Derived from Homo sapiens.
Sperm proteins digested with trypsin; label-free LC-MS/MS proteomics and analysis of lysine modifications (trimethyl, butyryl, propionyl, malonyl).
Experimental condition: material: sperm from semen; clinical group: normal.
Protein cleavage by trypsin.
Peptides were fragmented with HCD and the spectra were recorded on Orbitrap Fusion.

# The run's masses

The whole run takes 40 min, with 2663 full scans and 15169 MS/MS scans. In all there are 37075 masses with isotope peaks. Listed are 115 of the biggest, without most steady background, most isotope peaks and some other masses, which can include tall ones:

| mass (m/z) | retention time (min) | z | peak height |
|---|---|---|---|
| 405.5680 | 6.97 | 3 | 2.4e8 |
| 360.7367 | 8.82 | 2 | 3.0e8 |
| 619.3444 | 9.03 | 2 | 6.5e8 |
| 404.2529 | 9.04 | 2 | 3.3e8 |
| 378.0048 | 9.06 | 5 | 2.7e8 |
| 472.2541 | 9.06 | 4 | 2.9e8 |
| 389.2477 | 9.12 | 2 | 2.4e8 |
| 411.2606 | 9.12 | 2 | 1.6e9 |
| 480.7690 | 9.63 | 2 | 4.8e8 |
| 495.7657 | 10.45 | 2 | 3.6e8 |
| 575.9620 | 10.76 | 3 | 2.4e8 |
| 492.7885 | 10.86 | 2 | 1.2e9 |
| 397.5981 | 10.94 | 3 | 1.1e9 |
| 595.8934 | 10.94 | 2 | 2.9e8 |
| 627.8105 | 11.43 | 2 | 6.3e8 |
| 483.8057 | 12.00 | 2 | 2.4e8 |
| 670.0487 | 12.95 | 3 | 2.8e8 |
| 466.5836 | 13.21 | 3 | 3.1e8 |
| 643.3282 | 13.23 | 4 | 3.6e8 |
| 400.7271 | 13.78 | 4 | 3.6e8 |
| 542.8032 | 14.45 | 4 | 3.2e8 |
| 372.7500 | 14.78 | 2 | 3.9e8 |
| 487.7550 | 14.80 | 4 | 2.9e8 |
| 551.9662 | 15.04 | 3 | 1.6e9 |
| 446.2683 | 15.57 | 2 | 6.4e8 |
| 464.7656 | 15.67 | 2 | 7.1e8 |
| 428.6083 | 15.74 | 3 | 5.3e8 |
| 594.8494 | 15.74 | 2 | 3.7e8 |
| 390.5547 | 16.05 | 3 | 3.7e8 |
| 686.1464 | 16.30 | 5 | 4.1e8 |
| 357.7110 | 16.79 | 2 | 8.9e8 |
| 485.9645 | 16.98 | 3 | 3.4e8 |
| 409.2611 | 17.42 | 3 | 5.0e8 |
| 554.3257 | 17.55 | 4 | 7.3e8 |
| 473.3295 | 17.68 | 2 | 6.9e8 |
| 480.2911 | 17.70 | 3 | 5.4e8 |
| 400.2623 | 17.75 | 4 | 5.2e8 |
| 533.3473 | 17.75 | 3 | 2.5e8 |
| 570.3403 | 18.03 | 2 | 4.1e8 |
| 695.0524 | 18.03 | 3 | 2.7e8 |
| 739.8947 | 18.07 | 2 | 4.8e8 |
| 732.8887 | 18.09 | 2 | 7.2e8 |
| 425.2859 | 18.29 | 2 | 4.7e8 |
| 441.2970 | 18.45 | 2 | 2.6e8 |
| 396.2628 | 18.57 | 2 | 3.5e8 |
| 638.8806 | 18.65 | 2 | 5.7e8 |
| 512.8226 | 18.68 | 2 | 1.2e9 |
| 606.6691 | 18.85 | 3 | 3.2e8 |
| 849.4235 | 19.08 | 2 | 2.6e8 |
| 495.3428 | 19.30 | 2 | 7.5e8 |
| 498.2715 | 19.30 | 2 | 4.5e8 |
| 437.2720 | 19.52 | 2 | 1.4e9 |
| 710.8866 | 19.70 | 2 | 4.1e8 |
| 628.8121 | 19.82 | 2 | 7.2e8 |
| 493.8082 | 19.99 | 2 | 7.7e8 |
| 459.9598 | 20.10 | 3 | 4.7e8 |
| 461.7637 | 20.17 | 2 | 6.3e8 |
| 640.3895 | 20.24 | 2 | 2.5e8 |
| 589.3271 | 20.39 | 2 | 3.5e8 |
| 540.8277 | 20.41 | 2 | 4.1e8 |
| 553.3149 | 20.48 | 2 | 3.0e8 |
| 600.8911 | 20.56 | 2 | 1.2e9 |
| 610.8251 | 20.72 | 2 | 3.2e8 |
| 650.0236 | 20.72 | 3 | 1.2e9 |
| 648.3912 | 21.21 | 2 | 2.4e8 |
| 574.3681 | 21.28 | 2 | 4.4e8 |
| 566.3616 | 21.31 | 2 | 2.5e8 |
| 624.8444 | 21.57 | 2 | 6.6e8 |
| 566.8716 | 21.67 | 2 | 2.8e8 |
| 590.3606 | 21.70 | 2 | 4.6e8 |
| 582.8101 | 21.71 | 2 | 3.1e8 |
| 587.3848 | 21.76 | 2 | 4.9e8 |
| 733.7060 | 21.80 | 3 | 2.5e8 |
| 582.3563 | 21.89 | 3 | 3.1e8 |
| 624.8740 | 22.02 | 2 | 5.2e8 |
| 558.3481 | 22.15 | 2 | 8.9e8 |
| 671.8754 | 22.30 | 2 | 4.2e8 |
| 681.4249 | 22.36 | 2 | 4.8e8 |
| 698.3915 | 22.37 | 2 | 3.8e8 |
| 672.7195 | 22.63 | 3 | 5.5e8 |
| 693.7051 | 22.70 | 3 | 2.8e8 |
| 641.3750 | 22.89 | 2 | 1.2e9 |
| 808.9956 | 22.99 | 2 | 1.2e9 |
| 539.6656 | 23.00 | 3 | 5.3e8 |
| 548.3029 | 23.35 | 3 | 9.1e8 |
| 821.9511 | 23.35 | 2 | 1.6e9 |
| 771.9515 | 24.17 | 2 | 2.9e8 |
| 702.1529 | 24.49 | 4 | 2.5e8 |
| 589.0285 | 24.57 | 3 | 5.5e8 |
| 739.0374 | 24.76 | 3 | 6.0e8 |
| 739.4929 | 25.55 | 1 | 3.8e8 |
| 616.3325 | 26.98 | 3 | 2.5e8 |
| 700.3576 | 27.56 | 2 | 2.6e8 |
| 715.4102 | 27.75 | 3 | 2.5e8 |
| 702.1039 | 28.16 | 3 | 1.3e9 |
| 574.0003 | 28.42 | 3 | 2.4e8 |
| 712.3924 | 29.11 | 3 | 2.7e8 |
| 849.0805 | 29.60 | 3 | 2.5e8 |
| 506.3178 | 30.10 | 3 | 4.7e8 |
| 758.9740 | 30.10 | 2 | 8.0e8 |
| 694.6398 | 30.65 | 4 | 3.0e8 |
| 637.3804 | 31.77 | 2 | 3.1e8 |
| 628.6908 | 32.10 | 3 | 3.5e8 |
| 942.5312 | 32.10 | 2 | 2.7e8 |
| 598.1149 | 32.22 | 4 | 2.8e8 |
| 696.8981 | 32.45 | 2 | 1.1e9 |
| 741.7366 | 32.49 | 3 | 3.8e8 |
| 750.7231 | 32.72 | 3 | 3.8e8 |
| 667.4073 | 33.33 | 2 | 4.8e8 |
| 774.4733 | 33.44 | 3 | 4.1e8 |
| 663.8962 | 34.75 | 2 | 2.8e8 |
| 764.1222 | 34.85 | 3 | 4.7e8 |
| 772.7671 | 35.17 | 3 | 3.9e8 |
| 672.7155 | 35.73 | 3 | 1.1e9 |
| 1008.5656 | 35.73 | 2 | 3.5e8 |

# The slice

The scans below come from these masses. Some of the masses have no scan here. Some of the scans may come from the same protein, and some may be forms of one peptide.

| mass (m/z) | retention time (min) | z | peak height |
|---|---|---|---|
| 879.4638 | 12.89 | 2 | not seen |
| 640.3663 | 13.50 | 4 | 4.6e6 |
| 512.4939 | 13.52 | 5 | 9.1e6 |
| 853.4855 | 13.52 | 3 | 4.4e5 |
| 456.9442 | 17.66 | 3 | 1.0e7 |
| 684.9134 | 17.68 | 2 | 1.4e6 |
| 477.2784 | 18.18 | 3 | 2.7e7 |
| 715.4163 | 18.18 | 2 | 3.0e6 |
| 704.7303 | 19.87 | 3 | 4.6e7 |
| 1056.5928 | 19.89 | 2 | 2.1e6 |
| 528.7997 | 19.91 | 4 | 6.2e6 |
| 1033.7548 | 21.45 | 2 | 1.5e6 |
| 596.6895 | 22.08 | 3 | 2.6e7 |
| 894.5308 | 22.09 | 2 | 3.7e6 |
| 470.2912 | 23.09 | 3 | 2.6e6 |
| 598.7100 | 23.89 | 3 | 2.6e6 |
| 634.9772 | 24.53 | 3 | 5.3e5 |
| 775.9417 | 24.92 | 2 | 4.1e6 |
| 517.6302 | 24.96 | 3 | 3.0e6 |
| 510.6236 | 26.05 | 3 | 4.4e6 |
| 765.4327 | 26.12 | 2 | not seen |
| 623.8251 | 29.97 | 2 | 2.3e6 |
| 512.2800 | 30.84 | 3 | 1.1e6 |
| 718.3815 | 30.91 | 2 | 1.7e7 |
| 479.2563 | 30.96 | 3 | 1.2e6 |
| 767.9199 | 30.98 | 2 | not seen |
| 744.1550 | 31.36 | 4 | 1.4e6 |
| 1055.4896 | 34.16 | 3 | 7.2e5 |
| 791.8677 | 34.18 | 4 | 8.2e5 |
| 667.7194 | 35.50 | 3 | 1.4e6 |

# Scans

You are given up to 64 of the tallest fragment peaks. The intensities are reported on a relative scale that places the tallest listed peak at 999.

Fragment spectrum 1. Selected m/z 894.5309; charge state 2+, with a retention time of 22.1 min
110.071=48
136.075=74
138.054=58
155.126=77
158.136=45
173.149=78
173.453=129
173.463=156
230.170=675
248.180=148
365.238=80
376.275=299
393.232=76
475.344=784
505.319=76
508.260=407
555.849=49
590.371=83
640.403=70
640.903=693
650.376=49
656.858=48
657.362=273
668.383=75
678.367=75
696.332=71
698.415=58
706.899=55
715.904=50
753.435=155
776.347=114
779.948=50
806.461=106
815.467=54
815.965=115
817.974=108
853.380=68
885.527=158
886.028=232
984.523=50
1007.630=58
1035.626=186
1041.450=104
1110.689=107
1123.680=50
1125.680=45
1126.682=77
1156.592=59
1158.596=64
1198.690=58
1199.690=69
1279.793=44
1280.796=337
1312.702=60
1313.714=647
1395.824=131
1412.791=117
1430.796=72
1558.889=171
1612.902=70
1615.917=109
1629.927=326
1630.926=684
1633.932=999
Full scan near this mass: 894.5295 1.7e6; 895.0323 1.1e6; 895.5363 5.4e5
Plausible peptides:
  (+229.16)-YDGLK(+229.16)YDVK(+229.16) 99%
Source protein: Translin (TSN, Q15631)
Interpreted peaks:
ion	m/z
immonium Y	136.075
tag ion	230.170
a_1	365.238
y_1	376.275
b_1	393.232
y_2	475.344
b_2	508.260
y_5²⁺	555.849
y_3	590.371
y_7²⁺	640.903
a_4	650.376
b_7²⁺	657.362
b_4	678.367
y_8²⁺	698.415
b_8²⁺	706.899
y_4	753.435
prec-H2O²⁺	885.527
prec-H2O²⁺ iso1	886.028
a_5	1007.630
b_5	1035.626
y_5	1110.689
b_6	1198.690
b_6 iso1	1199.690
y_7	1280.796
b_7	1313.714
y_8	1395.824
b_8	1412.791

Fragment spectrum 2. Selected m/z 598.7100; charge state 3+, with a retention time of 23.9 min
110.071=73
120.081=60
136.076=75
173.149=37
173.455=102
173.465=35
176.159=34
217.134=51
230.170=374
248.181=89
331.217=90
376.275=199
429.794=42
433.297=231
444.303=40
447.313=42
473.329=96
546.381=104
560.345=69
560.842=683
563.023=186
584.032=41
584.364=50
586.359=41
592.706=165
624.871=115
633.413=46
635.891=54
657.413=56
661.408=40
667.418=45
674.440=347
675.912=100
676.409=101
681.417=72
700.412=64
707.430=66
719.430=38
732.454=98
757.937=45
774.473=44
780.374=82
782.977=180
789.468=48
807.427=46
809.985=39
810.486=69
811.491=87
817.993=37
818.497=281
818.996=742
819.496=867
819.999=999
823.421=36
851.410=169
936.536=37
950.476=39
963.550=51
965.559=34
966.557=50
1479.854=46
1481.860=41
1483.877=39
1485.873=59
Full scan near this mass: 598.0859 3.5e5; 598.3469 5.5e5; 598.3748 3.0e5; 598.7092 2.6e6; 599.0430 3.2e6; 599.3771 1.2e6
Plausible peptides:
  (+229.16)-TLGK(+229.16)FDQLGK(+229.16) 99%
Source protein: FSD1-like protein (FSD1L, Q9BXM9)
Interpreted peaks:
ion	m/z
immonium F	120.081
tag ion	230.170
b_1	331.217
y_1	376.275
b_4²⁺	429.794
y_2	433.297
b_2	444.303
a_3	473.329
y_3	546.381
b_6²⁺	560.842
prec-H2O³⁺	592.706
b_7²⁺	624.871
y_4-NH3	657.413
y_4	674.440
y_8²⁺	675.912
y_8²⁺ iso1	676.409
b_8²⁺	681.417
y_9²⁺	732.454
y_5	789.468
y_6	936.536

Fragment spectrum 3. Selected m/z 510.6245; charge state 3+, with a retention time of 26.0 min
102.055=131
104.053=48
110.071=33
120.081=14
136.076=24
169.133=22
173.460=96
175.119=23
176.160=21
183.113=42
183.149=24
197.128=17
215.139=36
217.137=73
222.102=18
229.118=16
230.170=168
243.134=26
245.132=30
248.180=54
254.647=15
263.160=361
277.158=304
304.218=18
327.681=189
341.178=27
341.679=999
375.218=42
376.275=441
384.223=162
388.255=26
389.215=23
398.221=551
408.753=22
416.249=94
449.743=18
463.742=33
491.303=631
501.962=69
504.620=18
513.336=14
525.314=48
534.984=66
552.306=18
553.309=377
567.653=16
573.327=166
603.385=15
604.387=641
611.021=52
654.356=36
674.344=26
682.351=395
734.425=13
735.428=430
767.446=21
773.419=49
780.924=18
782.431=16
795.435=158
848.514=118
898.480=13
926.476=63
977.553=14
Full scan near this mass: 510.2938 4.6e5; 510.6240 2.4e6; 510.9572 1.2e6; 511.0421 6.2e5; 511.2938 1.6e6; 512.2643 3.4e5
Plausible peptides:
  (+229.16)-WHELMLDK(+229.16) 99%
Source protein: Acid ceramidase (ASAH1, Q13510)
Interpreted peaks:
ion	m/z
immonium E	102.055
immonium M	104.053
immonium H	110.071
internal-EL-CO	215.139
internal-LM-CO	217.137
internal-LD	229.118
tag ion	230.170
internal-EL	243.134
internal-LM	245.132
b_2²⁺	277.158
b_3²⁺	341.679
y_1	376.275
a_1	388.255
b_4-H2O²⁺	389.215
b_4²⁺	398.221
b_1	416.249
b_5²⁺	463.742
y_2	491.303
prec-H2O³⁺	504.620
a_2	525.314
b_2	553.309
y_3	604.387
a_3	654.356
b_3	682.351
y_4	735.428
b_4	795.435
y_5	848.514
a_5	898.480
b_5	926.476
y_6	977.553

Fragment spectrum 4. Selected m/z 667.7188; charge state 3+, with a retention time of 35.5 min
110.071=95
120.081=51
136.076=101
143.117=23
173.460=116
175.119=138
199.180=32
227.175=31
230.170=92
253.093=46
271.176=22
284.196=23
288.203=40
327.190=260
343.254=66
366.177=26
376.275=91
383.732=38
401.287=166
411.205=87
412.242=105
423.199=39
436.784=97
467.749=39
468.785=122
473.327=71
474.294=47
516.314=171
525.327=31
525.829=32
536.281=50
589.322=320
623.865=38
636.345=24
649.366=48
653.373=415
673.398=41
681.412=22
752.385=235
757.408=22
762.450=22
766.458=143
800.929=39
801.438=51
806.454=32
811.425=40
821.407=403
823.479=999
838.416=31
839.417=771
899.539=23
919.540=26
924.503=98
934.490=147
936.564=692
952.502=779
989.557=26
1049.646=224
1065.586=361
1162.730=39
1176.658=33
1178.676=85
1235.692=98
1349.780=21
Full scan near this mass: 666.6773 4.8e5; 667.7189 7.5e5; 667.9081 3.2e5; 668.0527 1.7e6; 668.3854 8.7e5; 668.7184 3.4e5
Plausible peptides:
  (+229.16)-IMDYSLLLGIHDIIR 99%
Source protein: Phosphatidylinositol 5-phosphate 4-kinase type-2 gamma (PIP4K2C, Q8TBX8)
Interpreted peaks:
ion	m/z
immonium H	110.071
immonium Y	136.076
y_1	175.119
internal-LL-CO	199.180
internal-LL	227.175
tag ion	230.170
internal-HD	253.093
y_2-NH3	271.176
internal-LLG	284.196
y_2	288.203
y_5²⁺	327.190
b_1	343.254
internal-IHD	366.177
y_6²⁺	383.732
y_3	401.287
y_7²⁺	412.242
internal-GIHD	423.199
y_8²⁺	468.785
b_2	474.294
y_4	516.314
y_9²⁺	525.327
y_9²⁺ iso1	525.829
b_3	589.322
y_5-NH3	636.345
y_5	653.373
b_4	752.385
y_6	766.458
b_12²⁺	800.929
b_12²⁺ iso1	801.438
y_7-NH3	806.454
a_5	811.425
b_5-H2O	821.407
y_7	823.479
b_5	839.417
y_8-NH3	919.540
a_6	924.503
b_6-H2O	934.490
y_8	936.564
b_6	952.502
y_9	1049.646
b_7	1065.586
y_10	1162.730
b_8	1178.676
b_9	1235.692

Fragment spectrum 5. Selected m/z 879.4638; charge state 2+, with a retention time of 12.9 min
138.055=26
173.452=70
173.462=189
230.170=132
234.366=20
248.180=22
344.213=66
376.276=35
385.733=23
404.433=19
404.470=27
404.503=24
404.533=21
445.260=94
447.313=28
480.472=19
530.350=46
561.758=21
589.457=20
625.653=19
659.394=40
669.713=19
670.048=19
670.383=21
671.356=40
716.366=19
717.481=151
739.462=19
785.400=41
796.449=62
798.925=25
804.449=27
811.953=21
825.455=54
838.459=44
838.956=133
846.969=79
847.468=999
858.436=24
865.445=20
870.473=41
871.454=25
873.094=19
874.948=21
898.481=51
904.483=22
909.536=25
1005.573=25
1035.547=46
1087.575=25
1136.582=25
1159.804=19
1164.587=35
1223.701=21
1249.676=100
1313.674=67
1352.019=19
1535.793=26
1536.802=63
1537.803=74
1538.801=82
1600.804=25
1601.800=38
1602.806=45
Plausible peptides:
  (+229.16)-NTPENLHEM(+15.99)AK(+229.16) 99%
Source protein: Endoribonuclease LACTB2 (LACTB2, Q53H82)
Interpreted peaks:
ion	m/z
tag ion	230.170
b_1	344.213
y_1	376.276
b_2	445.260
y_2	447.313
y_3-CH4SO	530.350
y_4-CH4SO	659.394
b_4	671.356
b_5	785.400
y_5-CH4SO	796.449
prec-CH4SO²⁺	847.468
b_6	898.481
y_6-CH4SO	909.536
b_7	1035.547
y_7	1087.575
a_8	1136.582
b_8	1164.587
y_9-CH4SO	1249.676
y_9	1313.674

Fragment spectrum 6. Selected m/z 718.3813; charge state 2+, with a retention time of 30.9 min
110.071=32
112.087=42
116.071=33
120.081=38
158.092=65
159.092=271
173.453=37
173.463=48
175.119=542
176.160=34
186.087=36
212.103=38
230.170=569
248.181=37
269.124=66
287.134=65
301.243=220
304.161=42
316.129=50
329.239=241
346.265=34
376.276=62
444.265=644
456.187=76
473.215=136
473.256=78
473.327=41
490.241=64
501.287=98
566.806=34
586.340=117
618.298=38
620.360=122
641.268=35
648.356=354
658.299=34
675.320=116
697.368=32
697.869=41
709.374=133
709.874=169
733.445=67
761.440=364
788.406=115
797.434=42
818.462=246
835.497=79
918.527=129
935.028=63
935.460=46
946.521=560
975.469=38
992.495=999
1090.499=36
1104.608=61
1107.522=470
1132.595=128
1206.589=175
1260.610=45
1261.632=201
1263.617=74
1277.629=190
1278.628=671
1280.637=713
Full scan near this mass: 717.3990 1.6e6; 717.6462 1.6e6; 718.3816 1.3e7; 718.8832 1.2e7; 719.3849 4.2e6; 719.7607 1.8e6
Plausible peptides:
  (+229.16)-VDGFLGQWER 99%
Source protein: Testis-specific serine kinase substrate (TSKS, Q9UJT2)
Interpreted peaks:
ion	m/z
immonium R-NH3	112.087
immonium F	120.081
y_1-NH3	158.092
immonium W	159.092
y_1	175.119
internal-GQ	186.087
tag ion	230.170
y_2-NH3	287.134
a_1	301.243
y_2	304.161
internal-WE	316.129
b_1	329.239
b_2	444.265
y_3-NH3	473.215
y_3	490.241
b_3	501.287
y_4	618.298
a_4	620.360
b_4	648.356
y_5-NH3	658.299
y_5	675.320
prec-H2O²⁺	709.374
prec-NH3²⁺	709.874
a_5	733.445
b_5	761.440
y_6	788.406
b_6	818.462
a_7	918.527
b_7	946.521
y_8-NH3	975.469
y_8	992.495
y_9-NH3	1090.499
a_8	1104.608
y_9	1107.522
b_8	1132.595
b_9	1261.632

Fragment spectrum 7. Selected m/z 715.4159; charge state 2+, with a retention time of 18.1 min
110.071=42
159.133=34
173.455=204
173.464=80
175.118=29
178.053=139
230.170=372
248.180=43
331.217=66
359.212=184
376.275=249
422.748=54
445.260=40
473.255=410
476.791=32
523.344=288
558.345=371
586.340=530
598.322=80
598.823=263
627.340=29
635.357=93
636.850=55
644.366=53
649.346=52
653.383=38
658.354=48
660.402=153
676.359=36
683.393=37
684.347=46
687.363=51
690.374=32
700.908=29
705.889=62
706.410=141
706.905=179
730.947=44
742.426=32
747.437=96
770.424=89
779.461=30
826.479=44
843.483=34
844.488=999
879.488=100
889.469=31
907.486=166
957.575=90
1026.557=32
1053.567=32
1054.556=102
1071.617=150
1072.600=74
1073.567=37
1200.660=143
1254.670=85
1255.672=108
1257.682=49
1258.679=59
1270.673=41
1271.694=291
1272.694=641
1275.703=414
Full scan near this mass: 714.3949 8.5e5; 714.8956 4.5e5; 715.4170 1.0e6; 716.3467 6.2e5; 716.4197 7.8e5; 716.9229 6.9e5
Plausible peptides:
  (+229.16)-ENLPSHFK(+229.16) 99%
Source protein: Phosphatidylinositol 5-phosphate 4-kinase type-2 gamma (PIP4K2C, Q8TBX8)
Interpreted peaks:
ion	m/z
immonium H	110.071
tag ion	230.170
a_1	331.217
b_1	359.212
y_1	376.275
y_5²⁺	422.748
a_2	445.260
b_2	473.255
y_2	523.344
a_3	558.345
b_3	586.340
y_3	660.402
b_4	683.393
prec-H2O²⁺	706.410
prec-NH3²⁺	706.905
a_5	742.426
y_4	747.437
b_5	770.424
y_5-H2O	826.479
y_5	844.488
a_6	879.488
b_6-H2O	889.469
b_6	907.486
y_6	957.575
a_7	1026.557
b_7	1054.556
y_7	1071.617

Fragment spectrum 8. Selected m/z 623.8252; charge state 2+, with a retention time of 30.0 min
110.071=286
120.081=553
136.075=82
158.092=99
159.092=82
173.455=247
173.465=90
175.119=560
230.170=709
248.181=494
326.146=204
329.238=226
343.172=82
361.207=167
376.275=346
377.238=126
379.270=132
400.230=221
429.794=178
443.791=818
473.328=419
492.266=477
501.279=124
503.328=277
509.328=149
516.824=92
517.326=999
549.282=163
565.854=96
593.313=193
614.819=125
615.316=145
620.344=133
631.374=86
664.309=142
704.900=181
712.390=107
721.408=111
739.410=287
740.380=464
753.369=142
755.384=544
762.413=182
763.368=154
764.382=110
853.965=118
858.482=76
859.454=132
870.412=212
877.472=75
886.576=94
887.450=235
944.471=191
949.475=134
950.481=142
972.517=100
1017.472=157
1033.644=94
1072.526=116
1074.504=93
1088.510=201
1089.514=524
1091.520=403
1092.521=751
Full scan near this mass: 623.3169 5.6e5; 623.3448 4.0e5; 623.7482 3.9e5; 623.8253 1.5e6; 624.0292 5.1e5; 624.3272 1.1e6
Plausible peptides:
  (+229.16)-FDTFFGQR 99%
Source protein: DnaJ homolog subfamily B member 1 (DNAJB1, P25685)
Interpreted peaks:
ion	m/z
immonium F	120.081
y_1-NH3	158.092
y_1	175.119
tag ion	230.170
y_3-NH3	343.172
b_1	377.238
b_2	492.266
b_3	593.313
prec-H2O²⁺	614.819
prec-NH3²⁺	615.316
a_4	712.390
b_4	740.380
y_6	755.384
a_5	859.454
y_7	870.412
b_5	887.450
b_6	944.471
b_7	1072.526

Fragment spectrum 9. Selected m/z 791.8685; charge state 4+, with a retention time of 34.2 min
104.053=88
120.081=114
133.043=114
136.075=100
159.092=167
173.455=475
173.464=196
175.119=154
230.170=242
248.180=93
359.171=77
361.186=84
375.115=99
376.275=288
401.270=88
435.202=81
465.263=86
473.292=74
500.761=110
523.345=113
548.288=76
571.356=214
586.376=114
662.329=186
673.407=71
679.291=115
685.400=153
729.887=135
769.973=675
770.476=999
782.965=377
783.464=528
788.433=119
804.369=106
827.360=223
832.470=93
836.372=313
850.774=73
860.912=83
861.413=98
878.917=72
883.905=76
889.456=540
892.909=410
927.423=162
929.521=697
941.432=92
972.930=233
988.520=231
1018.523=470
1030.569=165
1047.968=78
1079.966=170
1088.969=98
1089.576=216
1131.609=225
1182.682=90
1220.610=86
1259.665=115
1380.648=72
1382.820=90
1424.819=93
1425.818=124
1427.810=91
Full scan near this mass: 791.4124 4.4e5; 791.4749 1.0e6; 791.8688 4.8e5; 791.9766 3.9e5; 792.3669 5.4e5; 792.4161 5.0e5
Plausible peptides:
  (+229.16)-M(+15.99)GFC(+57.02)TDREDINSLC(+57.02)MTVVQNLMER 90%
Source protein: Hydroxymethylglutaryl-CoA synthase, cytoplasmic (HMGCS1, Q01581)
Interpreted peaks:
ion	m/z
immonium M	104.053
immonium F	120.081
immonium C(cam)	133.043
y_1	175.119
tag ion	230.170
y_3	435.202
y_4	548.288
y_5	662.329
b_9²⁺	679.291
b_12-H2O²⁺	827.360
b_12²⁺	836.372
b_13-H2O²⁺	883.905
y_7	889.456
b_13²⁺	892.909
b_14²⁺	972.930
y_8	988.520
b_16-H2O²⁺	1079.966
b_16²⁺	1088.969
y_9	1089.576
y_10	1220.610
y_11	1380.648

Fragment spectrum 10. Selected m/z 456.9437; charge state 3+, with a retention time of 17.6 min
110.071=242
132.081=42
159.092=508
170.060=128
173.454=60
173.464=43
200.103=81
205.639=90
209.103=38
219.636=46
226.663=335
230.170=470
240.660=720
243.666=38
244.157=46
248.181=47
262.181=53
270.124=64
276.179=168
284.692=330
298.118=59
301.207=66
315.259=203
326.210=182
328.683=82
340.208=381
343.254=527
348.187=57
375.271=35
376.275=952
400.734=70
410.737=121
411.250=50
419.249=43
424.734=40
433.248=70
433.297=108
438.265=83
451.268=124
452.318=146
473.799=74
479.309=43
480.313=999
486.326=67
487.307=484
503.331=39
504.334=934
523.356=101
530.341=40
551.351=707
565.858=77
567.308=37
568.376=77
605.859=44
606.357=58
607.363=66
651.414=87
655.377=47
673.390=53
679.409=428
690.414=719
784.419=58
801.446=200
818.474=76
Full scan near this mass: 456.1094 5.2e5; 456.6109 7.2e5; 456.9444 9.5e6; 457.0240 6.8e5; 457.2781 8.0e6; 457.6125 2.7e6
Plausible peptides:
  (+229.16)-IHAQWQK(+229.16) 99%
Source protein: Hydroxymethylglutaryl-CoA synthase, cytoplasmic (HMGCS1, Q01581)
Interpreted peaks:
ion	m/z
immonium H	110.071
immonium W	159.092
internal-AQ	200.103
internal-HA	209.103
tag ion	230.170
b_2²⁺	240.660
y_2-NH3²⁺	244.157
b_3²⁺	276.179
a_1	315.259
b_4²⁺	340.208
b_1	343.254
y_1	376.275
b_5-NH3²⁺	424.734
b_5²⁺	433.248
prec-NH3³⁺	451.268
a_2	452.318
b_2	480.313
y_2-H2O	486.326
y_2-NH3	487.307
y_2	504.334
a_3	523.356
b_3	551.351
a_4	651.414
y_3-NH3	673.390
b_4	679.409
y_3	690.414
y_4-NH3	801.446
y_4	818.474

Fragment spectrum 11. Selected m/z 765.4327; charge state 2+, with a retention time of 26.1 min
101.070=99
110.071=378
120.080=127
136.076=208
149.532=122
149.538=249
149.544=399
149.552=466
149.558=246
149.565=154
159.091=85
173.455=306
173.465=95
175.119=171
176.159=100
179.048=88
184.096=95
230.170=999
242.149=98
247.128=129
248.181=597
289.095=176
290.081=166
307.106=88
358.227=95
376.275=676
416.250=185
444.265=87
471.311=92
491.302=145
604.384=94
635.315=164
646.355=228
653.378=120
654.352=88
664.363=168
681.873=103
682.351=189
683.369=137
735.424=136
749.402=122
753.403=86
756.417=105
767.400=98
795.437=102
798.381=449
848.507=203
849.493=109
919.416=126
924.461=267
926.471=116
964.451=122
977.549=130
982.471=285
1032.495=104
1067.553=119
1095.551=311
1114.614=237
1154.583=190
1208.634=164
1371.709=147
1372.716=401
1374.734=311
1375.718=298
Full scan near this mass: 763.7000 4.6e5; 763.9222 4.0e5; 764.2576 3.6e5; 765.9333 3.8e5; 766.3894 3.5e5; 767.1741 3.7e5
Same neutral mass as scan 3, in a different charge state and at about the same time. Shared peaks include that scan's b_4, b_5, y_1, y_2, y_3, y_4, y_5 and y_6.
Plausible peptides:
  (+229.16)-WHELMLDK(+229.16) 99%
Source protein: Acid ceramidase (ASAH1, Q13510)
Interpreted peaks:
ion	m/z
immonium H	110.071
immonium W	159.091
tag ion	230.170
y_1	376.275
b_1	416.250
y_2	491.302
y_3	604.384
a_3	654.352
b_3	682.351
y_4	735.424
prec-H2O²⁺	756.417
b_4	795.437
y_5	848.507
b_5	926.471
y_6	977.549
y_7	1114.614
b_7	1154.583

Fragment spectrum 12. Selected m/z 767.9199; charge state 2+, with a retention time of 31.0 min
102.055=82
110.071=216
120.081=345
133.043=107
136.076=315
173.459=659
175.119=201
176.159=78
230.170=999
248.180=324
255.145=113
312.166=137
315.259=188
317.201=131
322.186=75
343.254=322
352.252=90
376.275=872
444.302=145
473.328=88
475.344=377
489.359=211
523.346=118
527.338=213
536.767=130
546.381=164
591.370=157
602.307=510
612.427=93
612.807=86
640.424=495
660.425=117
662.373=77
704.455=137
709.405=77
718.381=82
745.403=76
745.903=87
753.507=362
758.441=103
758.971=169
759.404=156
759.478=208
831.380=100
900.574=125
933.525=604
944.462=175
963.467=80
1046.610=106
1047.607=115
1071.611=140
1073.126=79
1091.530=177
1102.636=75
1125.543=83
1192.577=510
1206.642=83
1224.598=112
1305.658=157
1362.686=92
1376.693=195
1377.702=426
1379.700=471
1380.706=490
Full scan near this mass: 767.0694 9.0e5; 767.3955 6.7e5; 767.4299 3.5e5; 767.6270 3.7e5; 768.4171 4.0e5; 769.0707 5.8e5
Plausible peptides:
  (+229.16)-LTFINDLC(+57.02)GPR 99%
Source protein: Extracellular matrix protein 1 (ECM1, Q16610)
Interpreted peaks:
ion	m/z
immonium F	120.081
immonium C(cam)	133.043
y_1	175.119
tag ion	230.170
y_2-NH3	255.145
y_3-NH3	312.166
a_1	315.259
b_1	343.254
b_2	444.302
b_3	591.370
y_5	602.307
b_4	704.455
prec-NH3²⁺	759.404
y_7	831.380
b_6	933.525
y_8	944.462
b_7	1046.610
b_7 iso1	1047.607
y_9	1091.530
y_10	1192.577
b_8	1206.642
Probable second peptide in the scan: (+229.16)-SPLIIFSDC(+57.02)DM(+15.99)NNAVK(+229.16), charge 3, m/z 766.74; its peaks: y_1 376.275, y_2 475.344, b_3 527.338, y_3 546.381, b_4 640.424, y_4 660.425, b_5 753.507, b_6 900.574, b_8 1102.636

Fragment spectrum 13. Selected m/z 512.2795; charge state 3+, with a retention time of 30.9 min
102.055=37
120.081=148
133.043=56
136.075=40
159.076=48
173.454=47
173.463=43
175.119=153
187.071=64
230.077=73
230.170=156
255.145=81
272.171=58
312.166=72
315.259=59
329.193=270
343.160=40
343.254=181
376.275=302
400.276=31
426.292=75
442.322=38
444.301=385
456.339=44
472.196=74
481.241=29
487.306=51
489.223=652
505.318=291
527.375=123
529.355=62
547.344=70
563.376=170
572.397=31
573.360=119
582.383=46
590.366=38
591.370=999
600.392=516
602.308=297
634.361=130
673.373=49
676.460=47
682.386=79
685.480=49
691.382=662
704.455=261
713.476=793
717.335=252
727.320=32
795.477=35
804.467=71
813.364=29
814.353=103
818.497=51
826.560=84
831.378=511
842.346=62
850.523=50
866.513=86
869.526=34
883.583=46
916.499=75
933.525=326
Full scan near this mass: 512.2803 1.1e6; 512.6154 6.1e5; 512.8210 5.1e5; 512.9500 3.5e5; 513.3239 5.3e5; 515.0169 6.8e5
Same neutral mass as scan 12, at another charge and at about the same time. The peaks in common include that scan's b_1, b_2, b_3, b_4, b_6, y_1, y_5 and y_7.
Plausible peptides:
  (+229.16)-LTFINDLC(+57.02)GPR 99%
Source protein: Extracellular matrix protein 1 (ECM1, Q16610)
Interpreted peaks:
ion	m/z
immonium F	120.081
immonium C(cam)	133.043
y_1	175.119
internal-ND	230.077
tag ion	230.170
y_2-NH3	255.145
y_2	272.171
y_3-NH3	312.166
a_1	315.259
y_3	329.193
internal-IND	343.160
b_1	343.254
b_2-H2O	426.292
b_2	444.301
y_4-NH3	472.196
y_4	489.223
a_3	563.376
b_3-H2O	573.360
b_3	591.370
y_5	602.308
a_4	676.460
b_4	704.455
y_6	717.335
y_7-H2O	813.364
y_7-NH3	814.353
b_5	818.497
y_7	831.378
b_6-NH3	916.499
b_6	933.525

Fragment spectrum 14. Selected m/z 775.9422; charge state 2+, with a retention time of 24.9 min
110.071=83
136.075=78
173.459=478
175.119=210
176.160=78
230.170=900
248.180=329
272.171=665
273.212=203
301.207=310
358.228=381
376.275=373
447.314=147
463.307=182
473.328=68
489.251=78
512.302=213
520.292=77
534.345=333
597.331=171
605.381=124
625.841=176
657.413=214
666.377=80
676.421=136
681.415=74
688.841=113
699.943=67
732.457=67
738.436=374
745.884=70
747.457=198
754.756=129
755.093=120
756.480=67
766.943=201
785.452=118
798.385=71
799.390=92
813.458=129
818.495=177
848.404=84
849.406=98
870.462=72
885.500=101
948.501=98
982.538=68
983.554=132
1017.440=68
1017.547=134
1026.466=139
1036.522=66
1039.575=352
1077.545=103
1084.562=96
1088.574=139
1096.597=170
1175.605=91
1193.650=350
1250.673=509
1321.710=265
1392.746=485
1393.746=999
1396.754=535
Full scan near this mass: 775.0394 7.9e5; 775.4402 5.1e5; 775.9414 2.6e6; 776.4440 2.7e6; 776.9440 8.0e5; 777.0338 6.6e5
Plausible peptides:
  (+229.16)-AGPGPGFGFASK(+229.16) 99%
Source protein: Phosphatidylinositol 5-phosphate 4-kinase type-2 gamma (PIP4K2C, Q8TBX8)
Interpreted peaks:
ion	m/z
tag ion	230.170
a_1	273.212
b_1	301.207
b_2	358.228
y_1	376.275
y_2	463.307
b_4	512.302
y_8²⁺	520.292
y_3	534.345
y_10²⁺	597.331
y_11²⁺	625.841
b_6	666.377
y_4	681.415
y_5	738.436
b_8	870.462
y_6	885.500
y_8	1039.575
b_10	1088.574
y_9	1096.597
b_11	1175.605
y_10	1193.650
y_11	1250.673

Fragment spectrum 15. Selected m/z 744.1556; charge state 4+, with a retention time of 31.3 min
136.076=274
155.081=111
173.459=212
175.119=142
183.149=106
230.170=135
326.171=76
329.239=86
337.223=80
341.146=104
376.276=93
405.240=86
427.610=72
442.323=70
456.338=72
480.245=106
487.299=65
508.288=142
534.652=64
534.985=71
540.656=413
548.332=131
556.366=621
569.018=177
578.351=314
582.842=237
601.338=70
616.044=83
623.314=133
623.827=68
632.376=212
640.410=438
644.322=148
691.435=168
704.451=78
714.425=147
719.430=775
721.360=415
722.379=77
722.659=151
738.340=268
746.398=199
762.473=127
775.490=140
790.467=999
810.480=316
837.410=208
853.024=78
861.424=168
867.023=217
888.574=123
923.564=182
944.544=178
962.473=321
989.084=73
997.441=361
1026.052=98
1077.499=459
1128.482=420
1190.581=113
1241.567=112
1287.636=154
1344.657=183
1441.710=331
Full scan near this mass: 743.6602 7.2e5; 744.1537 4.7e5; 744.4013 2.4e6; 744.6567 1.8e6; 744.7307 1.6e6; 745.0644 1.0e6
Plausible peptides:
  (+229.16)-IIHTDIK(+229.16)PENILMC(+57.02)VDDAYVR 99%
Source protein: SRSF protein kinase 2 (SRPK2, P78362)
Interpreted peaks:
ion	m/z
immonium Y	136.076
y_1	175.119
tag ion	230.170
internal-PEN	341.146
b_5²⁺	405.240
b_2	456.338
y_4	508.288
b_10³⁺	540.656
b_11³⁺	578.351
b_12³⁺	616.044
y_5	623.314
b_7²⁺	640.410
y_16³⁺	722.379
y_6	738.340
b_10²⁺	810.480
y_7	837.410
b_11²⁺	867.023
b_12²⁺	923.564
b_13²⁺	989.084
y_8	997.441
y_9	1128.482
y_10	1241.567
Probable second peptide in the scan: (+229.16)-VLNYAPGPLDTDMQQLAR, charge 3, m/z 744.40; its peaks: b_2 442.323, y_4 487.299, b_3 556.366, b_4 719.430, y_6 746.398, b_5 790.467, y_7 861.424, b_7 944.544, y_8 962.473, y_9 1077.499, y_10 1190.581, y_11 1287.636, y_12 1344.657, y_13 1441.710

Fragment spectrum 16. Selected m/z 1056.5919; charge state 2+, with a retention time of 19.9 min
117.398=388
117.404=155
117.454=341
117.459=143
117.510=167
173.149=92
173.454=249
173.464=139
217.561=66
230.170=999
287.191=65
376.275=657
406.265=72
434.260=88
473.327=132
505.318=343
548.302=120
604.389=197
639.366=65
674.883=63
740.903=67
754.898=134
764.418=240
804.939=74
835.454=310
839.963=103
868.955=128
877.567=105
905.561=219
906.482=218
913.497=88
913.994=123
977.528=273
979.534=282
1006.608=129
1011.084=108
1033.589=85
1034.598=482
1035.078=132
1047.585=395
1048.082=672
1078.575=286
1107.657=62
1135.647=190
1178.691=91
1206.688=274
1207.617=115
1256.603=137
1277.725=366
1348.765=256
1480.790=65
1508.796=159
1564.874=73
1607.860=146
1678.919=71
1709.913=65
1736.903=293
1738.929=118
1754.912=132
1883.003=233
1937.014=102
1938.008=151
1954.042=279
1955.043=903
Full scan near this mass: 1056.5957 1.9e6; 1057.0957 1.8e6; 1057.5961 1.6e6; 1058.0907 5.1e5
Plausible peptides:
  (+229.16)-GFNK(+229.16)ETAAAC(+57.02)VEK(+229.16) 99%
Source protein: Translin (TSN, Q15631)
Interpreted peaks:
ion	m/z
tag ion	230.170
b_1	287.191
y_1	376.275
a_2	406.265
b_2	434.260
y_2	505.318
b_3	548.302
y_3	604.389
b_8²⁺	639.366
b_9²⁺	674.883
b_10²⁺	754.898
y_4	764.418
y_5	835.454
y_11²⁺	839.963
b_12²⁺	868.955
a_4	877.567
b_4	905.561
y_12²⁺	913.497
y_12²⁺ iso1	913.994
y_7	977.528
a_5	1006.608
b_5	1034.598
prec-H2O²⁺	1047.585
prec-NH3²⁺	1048.082
y_8	1078.575
a_6	1107.657
b_6	1135.647
a_7	1178.691
b_7	1206.688
y_9	1207.617
b_8	1277.725
b_9	1348.765
a_10	1480.790
b_10	1508.796
y_10	1564.874
b_11	1607.860
y_11	1678.919
b_12	1736.903

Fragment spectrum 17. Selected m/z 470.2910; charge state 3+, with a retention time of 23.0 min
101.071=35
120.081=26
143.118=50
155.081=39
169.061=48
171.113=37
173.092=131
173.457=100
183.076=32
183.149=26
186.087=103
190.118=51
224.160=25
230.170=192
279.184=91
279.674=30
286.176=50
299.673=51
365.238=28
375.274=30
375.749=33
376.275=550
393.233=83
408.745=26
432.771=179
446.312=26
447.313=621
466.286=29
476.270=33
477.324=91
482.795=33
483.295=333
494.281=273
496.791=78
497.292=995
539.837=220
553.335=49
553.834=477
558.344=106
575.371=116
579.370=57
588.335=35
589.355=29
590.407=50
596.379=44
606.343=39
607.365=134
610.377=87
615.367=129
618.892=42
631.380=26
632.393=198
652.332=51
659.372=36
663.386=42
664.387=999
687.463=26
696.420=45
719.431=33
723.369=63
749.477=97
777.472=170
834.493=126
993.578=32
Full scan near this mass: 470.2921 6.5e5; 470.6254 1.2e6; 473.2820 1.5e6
Plausible peptides:
  (+229.16)-YTIGLGQAK(+229.16) 99%
Source protein: Hydroxymethylglutaryl-CoA synthase, cytoplasmic (HMGCS1, Q01581)
Interpreted peaks:
ion	m/z
immonium Q	101.071
internal-IG-CO	143.118
internal-IG	171.113
internal-GQ	186.087
y_2²⁺	224.160
tag ion	230.170
y_3-NH3²⁺	279.674
a_1	365.238
y_1	376.275
b_1	393.233
y_2	447.313
a_2	466.286
b_2-H2O	476.270
b_2	494.281
y_3-NH3	558.344
y_3	575.371
a_3	579.370
b_3-H2O	589.355
b_3	607.365
y_4-NH3	615.367
y_4	632.393
b_4	664.387
a_5	749.477
b_5	777.472
b_6	834.493
Probable second peptide in the scan: (+229.16)-M(+15.99)AFGAPLTK(+229.16), charge 3, m/z 470.61; its peaks: y_2 477.324, y_3 590.407, b_4 652.332, y_4 687.463, b_5 723.369

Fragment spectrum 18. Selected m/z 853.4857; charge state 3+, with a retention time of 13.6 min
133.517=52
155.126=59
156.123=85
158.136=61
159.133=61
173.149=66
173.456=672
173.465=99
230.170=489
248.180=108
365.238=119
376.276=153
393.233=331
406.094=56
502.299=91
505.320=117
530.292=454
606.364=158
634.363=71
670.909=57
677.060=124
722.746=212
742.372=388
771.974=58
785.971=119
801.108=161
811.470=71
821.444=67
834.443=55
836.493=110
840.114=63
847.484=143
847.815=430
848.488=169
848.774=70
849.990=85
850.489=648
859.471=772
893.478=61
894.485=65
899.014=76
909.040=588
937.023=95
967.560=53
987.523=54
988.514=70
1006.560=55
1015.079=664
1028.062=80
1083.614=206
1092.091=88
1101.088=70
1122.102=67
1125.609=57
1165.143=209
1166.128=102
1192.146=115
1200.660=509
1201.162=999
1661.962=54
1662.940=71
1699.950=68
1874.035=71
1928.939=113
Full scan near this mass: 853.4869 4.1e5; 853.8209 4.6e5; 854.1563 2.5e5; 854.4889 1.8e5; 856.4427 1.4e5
Plausible peptides:
  (+229.16)-YHPDK(+229.16)NK(+229.16)EPGAEEK(+229.16) 99%
Source protein: DnaJ homolog subfamily B member 1 (DNAJB1, P25685)
Interpreted peaks:
ion	m/z
tag ion	230.170
a_1	365.238
y_1	376.276
b_1	393.233
a_2	502.299
y_2	505.320
b_2	530.292
y_3	634.363
y_12³⁺	677.060
y_13³⁺	722.746
b_4	742.372
b_7²⁺	785.971
prec-H2O³⁺	847.484
prec-NH3³⁺	847.815
b_8²⁺	850.489
y_6	859.471
b_9²⁺	899.014
y_10²⁺	909.040
y_7	988.514
y_12-NH3²⁺	1006.560
y_12²⁺	1015.079
y_13²⁺	1083.614
b_13²⁺	1092.091

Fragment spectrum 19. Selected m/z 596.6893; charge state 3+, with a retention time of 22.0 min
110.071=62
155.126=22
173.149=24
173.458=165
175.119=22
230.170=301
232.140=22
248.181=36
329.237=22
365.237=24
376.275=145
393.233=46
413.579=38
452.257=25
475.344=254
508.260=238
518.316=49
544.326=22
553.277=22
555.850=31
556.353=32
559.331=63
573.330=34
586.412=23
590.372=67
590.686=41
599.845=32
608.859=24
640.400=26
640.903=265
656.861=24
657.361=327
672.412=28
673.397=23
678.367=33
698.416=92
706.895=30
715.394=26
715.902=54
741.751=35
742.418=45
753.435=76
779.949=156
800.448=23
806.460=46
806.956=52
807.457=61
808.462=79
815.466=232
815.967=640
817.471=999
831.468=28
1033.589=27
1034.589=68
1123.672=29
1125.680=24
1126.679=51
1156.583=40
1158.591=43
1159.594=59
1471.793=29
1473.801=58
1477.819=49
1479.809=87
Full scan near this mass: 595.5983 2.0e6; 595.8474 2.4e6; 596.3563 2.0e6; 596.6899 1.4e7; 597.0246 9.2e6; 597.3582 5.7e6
Same neutral mass as scan 1, in a different charge state and at about the same time. The peaks in common include scan 1's b_8²⁺, y_1, y_2, y_3, y_4, y_5²⁺, y_7²⁺ and y_8²⁺.
Plausible peptides:
  (+229.16)-YDGLK(+229.16)YDVK(+229.16) 99%
Source protein: Translin (TSN, Q15631)
Interpreted peaks:
ion	m/z
tag ion	230.170
a_1	365.237
y_1	376.275
b_1	393.233
y_2	475.344
b_2	508.260
b_5²⁺	518.316
y_5²⁺	555.850
y_5²⁺ iso1	556.353
y_3	590.372
prec-H2O³⁺	590.686
b_6²⁺	599.845
y_7²⁺	640.903
b_7²⁺	657.361
b_4	678.367
y_8²⁺	698.416
b_8²⁺	706.895
y_4	753.435

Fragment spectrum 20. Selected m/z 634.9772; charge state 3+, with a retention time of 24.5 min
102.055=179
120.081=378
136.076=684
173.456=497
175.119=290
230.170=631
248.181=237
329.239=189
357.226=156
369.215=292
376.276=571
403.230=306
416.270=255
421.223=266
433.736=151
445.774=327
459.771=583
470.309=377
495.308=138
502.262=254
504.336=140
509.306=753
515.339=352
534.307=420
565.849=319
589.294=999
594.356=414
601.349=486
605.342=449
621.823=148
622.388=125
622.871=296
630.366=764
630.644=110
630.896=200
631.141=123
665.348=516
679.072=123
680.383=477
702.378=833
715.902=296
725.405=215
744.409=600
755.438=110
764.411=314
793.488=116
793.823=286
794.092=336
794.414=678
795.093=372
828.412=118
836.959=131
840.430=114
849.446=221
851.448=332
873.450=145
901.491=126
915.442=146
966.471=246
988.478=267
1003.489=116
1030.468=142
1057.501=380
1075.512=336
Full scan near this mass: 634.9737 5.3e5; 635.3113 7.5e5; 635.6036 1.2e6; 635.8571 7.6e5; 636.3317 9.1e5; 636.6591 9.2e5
Plausible peptides:
  (+229.16)-VSVDNEDSYMLVM(+15.99)R 99%
Source protein: Phosphatidylinositol 5-phosphate 4-kinase type-2 gamma (PIP4K2C, Q8TBX8)
Interpreted peaks:
ion	m/z
immonium E	102.055
immonium Y	136.076
y_1	175.119
tag ion	230.170
b_1	329.239
y_3-CH4SO	357.226
b_2	416.270
y_3	421.223
y_4-CH4SO	470.309
b_3	515.339
y_4	534.307
y_5-CH4SO	601.349
b_4	630.366
y_5	665.348
b_5	744.409
y_6-CH4SO	764.411
y_6	828.412
y_7-CH4SO	851.448
b_6	873.450
y_7	915.442
y_8-CH4SO	966.471
b_7	988.478
y_8	1030.468
b_8-H2O	1057.501
b_8	1075.512

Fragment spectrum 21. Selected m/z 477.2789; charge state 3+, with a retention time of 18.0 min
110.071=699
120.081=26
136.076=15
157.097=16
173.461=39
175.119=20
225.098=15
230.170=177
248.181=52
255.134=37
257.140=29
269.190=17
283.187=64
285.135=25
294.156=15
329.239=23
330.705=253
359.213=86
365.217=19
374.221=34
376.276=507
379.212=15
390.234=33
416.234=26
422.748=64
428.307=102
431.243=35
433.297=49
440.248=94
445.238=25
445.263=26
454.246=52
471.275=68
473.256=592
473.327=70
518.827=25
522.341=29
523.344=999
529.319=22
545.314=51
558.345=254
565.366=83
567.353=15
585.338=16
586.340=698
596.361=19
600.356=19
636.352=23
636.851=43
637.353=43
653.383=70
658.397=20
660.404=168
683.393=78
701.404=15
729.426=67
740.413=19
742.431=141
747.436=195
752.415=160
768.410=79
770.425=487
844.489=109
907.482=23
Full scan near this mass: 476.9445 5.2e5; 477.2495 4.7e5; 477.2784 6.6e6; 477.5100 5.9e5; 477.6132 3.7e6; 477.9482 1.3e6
Same neutral mass as scan 7, in a different charge state and at about the same time. Recurring here: that scan's b_5, b_6, y_1, y_2, y_3, y_4, y_5 and y_5²⁺.
Plausible peptides:
  (+229.16)-ENLPSHFK(+229.16) 99%
Source protein: Phosphatidylinositol 5-phosphate 4-kinase type-2 gamma (PIP4K2C, Q8TBX8)
Interpreted peaks:
ion	m/z
immonium H	110.071
immonium F	120.081
internal-SH	225.098
tag ion	230.170
internal-HF-CO	257.140
internal-HF	285.135
y_3²⁺	330.705
b_1	359.213
y_4-H2O²⁺	365.217
y_4²⁺	374.221
y_1	376.276
y_5²⁺	422.748
b_6-H2O²⁺	445.238
a_2	445.263
b_6²⁺	454.246
prec-H2O³⁺	471.275
b_2	473.256
y_2	523.344
a_3	558.345
b_3	586.340
y_3	660.404
b_4	683.393
y_4-H2O	729.426
a_5	742.431
y_4	747.436
b_5-H2O	752.415
b_5	770.425
y_5	844.489
b_6	907.482

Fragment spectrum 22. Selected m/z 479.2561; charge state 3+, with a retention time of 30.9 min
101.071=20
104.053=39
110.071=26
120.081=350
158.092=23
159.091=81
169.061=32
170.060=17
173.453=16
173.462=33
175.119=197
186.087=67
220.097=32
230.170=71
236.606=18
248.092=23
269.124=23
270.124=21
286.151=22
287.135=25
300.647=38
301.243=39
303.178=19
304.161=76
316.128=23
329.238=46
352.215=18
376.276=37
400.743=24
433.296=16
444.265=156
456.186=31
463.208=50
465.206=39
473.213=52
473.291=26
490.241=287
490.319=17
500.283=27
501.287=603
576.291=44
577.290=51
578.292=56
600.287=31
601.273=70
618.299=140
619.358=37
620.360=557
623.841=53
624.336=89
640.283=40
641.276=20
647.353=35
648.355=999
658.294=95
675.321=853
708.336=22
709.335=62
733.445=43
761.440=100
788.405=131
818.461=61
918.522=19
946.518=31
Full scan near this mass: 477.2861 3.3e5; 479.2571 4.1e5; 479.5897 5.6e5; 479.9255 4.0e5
The same neutral mass as scan 6, in a different charge state and at about the same time. Recurring here: scan 6's b_6, b_7, y_1, y_2, y_3, y_4, y_5 and y_6.
Plausible peptides:
  (+229.16)-VDGFLGQWER 99%
Source protein: Testis-specific serine kinase substrate (TSKS, Q9UJT2)
Interpreted peaks:
ion	m/z
immonium Q	101.071
immonium F	120.081
y_1-NH3	158.092
immonium W	159.091
y_1	175.119
internal-GQ	186.087
tag ion	230.170
y_2-H2O	286.151
y_2-NH3	287.135
y_4-H2O²⁺	300.647
a_1	301.243
y_2	304.161
internal-WE	316.128
b_1	329.238
b_2	444.265
y_3-NH3	473.213
a_3	473.291
y_3	490.241
b_3	501.287
y_4-H2O	600.287
y_4-NH3	601.273
y_4	618.299
a_4	620.360
b_4	648.355
y_5-NH3	658.294
y_5	675.321
a_5	733.445
b_5	761.440
y_6	788.405
b_6	818.461
a_7	918.522
b_7	946.518

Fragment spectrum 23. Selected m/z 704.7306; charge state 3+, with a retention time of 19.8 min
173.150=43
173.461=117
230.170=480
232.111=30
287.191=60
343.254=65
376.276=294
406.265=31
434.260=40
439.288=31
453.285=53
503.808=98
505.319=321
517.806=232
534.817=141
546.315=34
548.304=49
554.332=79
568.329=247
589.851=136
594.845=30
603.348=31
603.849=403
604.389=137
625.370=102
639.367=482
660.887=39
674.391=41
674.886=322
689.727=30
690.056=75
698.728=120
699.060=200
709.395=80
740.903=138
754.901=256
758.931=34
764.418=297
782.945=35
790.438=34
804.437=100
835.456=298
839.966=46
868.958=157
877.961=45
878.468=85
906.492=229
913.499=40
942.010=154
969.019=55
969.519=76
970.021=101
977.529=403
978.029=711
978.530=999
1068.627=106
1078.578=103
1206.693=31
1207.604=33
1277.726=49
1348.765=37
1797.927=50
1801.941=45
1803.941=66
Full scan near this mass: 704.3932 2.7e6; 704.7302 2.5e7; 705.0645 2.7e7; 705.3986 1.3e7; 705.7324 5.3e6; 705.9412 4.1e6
The same neutral mass as scan 16, in a different charge state and at about the same time. Shared peaks include scan 16's y_2, y_3, y_4, y_5, y_7, y_8, y_11²⁺ and y_12²⁺.
Plausible peptides:
  (+229.16)-GFNK(+229.16)ETAAAC(+57.02)VEK(+229.16) 99%
Source protein: Translin (TSN, Q15631)
Interpreted peaks:
ion	m/z
tag ion	230.170
b_1	287.191
y_1	376.276
a_2	406.265
b_2	434.260
b_4²⁺	453.285
y_2	505.319
b_5²⁺	517.806
b_3	548.304
b_6²⁺	568.329
b_7-H2O²⁺	594.845
b_7²⁺	603.849
y_3	604.389
b_8²⁺	639.367
b_9²⁺	674.886
prec-H2O³⁺	698.728
prec-NH3³⁺	699.060
b_10²⁺	754.901
y_4	764.418
y_10²⁺	782.945
b_11²⁺	804.437
y_5	835.456
y_11²⁺	839.966
b_12²⁺	868.958
y_6	906.492
y_12²⁺	913.499
y_7	977.529
y_8	1078.578
b_7	1206.693
b_8	1277.726
b_9	1348.765

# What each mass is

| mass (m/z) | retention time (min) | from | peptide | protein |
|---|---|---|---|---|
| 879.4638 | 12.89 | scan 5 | (+229.16)-NTPENLHEM(+15.99)AK(+229.16) | LACTB2 |
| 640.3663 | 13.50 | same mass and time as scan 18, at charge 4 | (+229.16)-YHPDK(+229.16)NK(+229.16)EPGAEEK(+229.16) | DNAJB1 |
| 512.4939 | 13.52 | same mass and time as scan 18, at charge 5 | (+229.16)-YHPDK(+229.16)NK(+229.16)EPGAEEK(+229.16) | DNAJB1 |
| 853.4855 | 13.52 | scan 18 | (+229.16)-YHPDK(+229.16)NK(+229.16)EPGAEEK(+229.16) | DNAJB1 |
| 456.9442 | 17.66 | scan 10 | (+229.16)-IHAQWQK(+229.16) | HMGCS1 |
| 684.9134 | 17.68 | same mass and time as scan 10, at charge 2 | (+229.16)-IHAQWQK(+229.16) | HMGCS1 |
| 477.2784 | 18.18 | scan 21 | (+229.16)-ENLPSHFK(+229.16) | PIP4K2C |
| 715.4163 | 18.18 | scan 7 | (+229.16)-ENLPSHFK(+229.16) | PIP4K2C |
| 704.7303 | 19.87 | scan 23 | (+229.16)-GFNK(+229.16)ETAAAC(+57.02)VEK(+229.16) | TSN |
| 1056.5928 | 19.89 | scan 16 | (+229.16)-GFNK(+229.16)ETAAAC(+57.02)VEK(+229.16) | TSN |
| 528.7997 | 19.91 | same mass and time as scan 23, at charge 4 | (+229.16)-GFNK(+229.16)ETAAAC(+57.02)VEK(+229.16) | TSN |
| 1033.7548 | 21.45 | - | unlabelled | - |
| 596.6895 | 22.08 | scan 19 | (+229.16)-YDGLK(+229.16)YDVK(+229.16) | TSN |
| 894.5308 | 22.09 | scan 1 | (+229.16)-YDGLK(+229.16)YDVK(+229.16) | TSN |
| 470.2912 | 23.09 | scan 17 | (+229.16)-YTIGLGQAK(+229.16) | HMGCS1 |
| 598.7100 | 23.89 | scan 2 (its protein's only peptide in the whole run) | (+229.16)-TLGK(+229.16)FDQLGK(+229.16) | FSD1L (rests on one peptide) |
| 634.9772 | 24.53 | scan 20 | (+229.16)-VSVDNEDSYMLVM(+15.99)R | PIP4K2C |
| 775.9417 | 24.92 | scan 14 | (+229.16)-AGPGPGFGFASK(+229.16) | PIP4K2C |
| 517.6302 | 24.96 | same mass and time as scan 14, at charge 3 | (+229.16)-AGPGPGFGFASK(+229.16) | PIP4K2C |
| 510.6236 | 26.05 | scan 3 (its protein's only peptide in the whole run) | (+229.16)-WHELMLDK(+229.16) | ASAH1 (rests on one peptide) |
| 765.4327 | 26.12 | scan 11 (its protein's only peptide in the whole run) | (+229.16)-WHELMLDK(+229.16) | ASAH1 (rests on one peptide) |
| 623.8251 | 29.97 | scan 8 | (+229.16)-FDTFFGQR | DNAJB1 |
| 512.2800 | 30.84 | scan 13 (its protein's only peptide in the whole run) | (+229.16)-LTFINDLC(+57.02)GPR | ECM1 (rests on one peptide) |
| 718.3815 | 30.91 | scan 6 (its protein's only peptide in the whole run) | (+229.16)-VDGFLGQWER | TSKS (rests on one peptide) |
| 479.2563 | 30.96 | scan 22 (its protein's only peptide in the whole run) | (+229.16)-VDGFLGQWER | TSKS (rests on one peptide) |
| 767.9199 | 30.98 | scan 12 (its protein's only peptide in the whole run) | (+229.16)-LTFINDLC(+57.02)GPR | ECM1 (rests on one peptide) |
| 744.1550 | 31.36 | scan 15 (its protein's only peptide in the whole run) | (+229.16)-IIHTDIK(+229.16)PENILMC(+57.02)VDDAYVR | SRPK2 (rests on one peptide) |
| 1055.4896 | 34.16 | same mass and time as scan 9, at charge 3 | (+229.16)-M(+15.99)GFC(+57.02)TDREDINSLC(+57.02)MTVVQNLMER | HMGCS1 |
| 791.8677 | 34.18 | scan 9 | (+229.16)-M(+15.99)GFC(+57.02)TDREDINSLC(+57.02)MTVVQNLMER | HMGCS1 |
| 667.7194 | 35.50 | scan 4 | (+229.16)-IMDYSLLLGIHDIIR | PIP4K2C |

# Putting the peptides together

- Scans 1, 16, 19 and 23: 2 peptides of Translin (TSN, Q15631). These scans cover residues 195-203 and 216-228 of its 228 residues.
- Scans 4, 7, 14, 20 and 21: 4 peptides of Phosphatidylinositol 5-phosphate 4-kinase type-2 gamma (PIP4K2C, Q8TBX8). These scans cover residues 16-27, 92-99, 191-204 and 278-292 of its 421 residues.
- Scans 8 and 18: 2 peptides of DnaJ homolog subfamily B member 1 (DNAJB1, P25685). These scans cover residues 31-44 and 112-119 of its 340 residues.
- Scans 9, 10 and 17: 3 peptides of Hydroxymethylglutaryl-CoA synthase, cytoplasmic (HMGCS1, Q01581). These scans cover residues 47-79 and 240-246 of its 520 residues.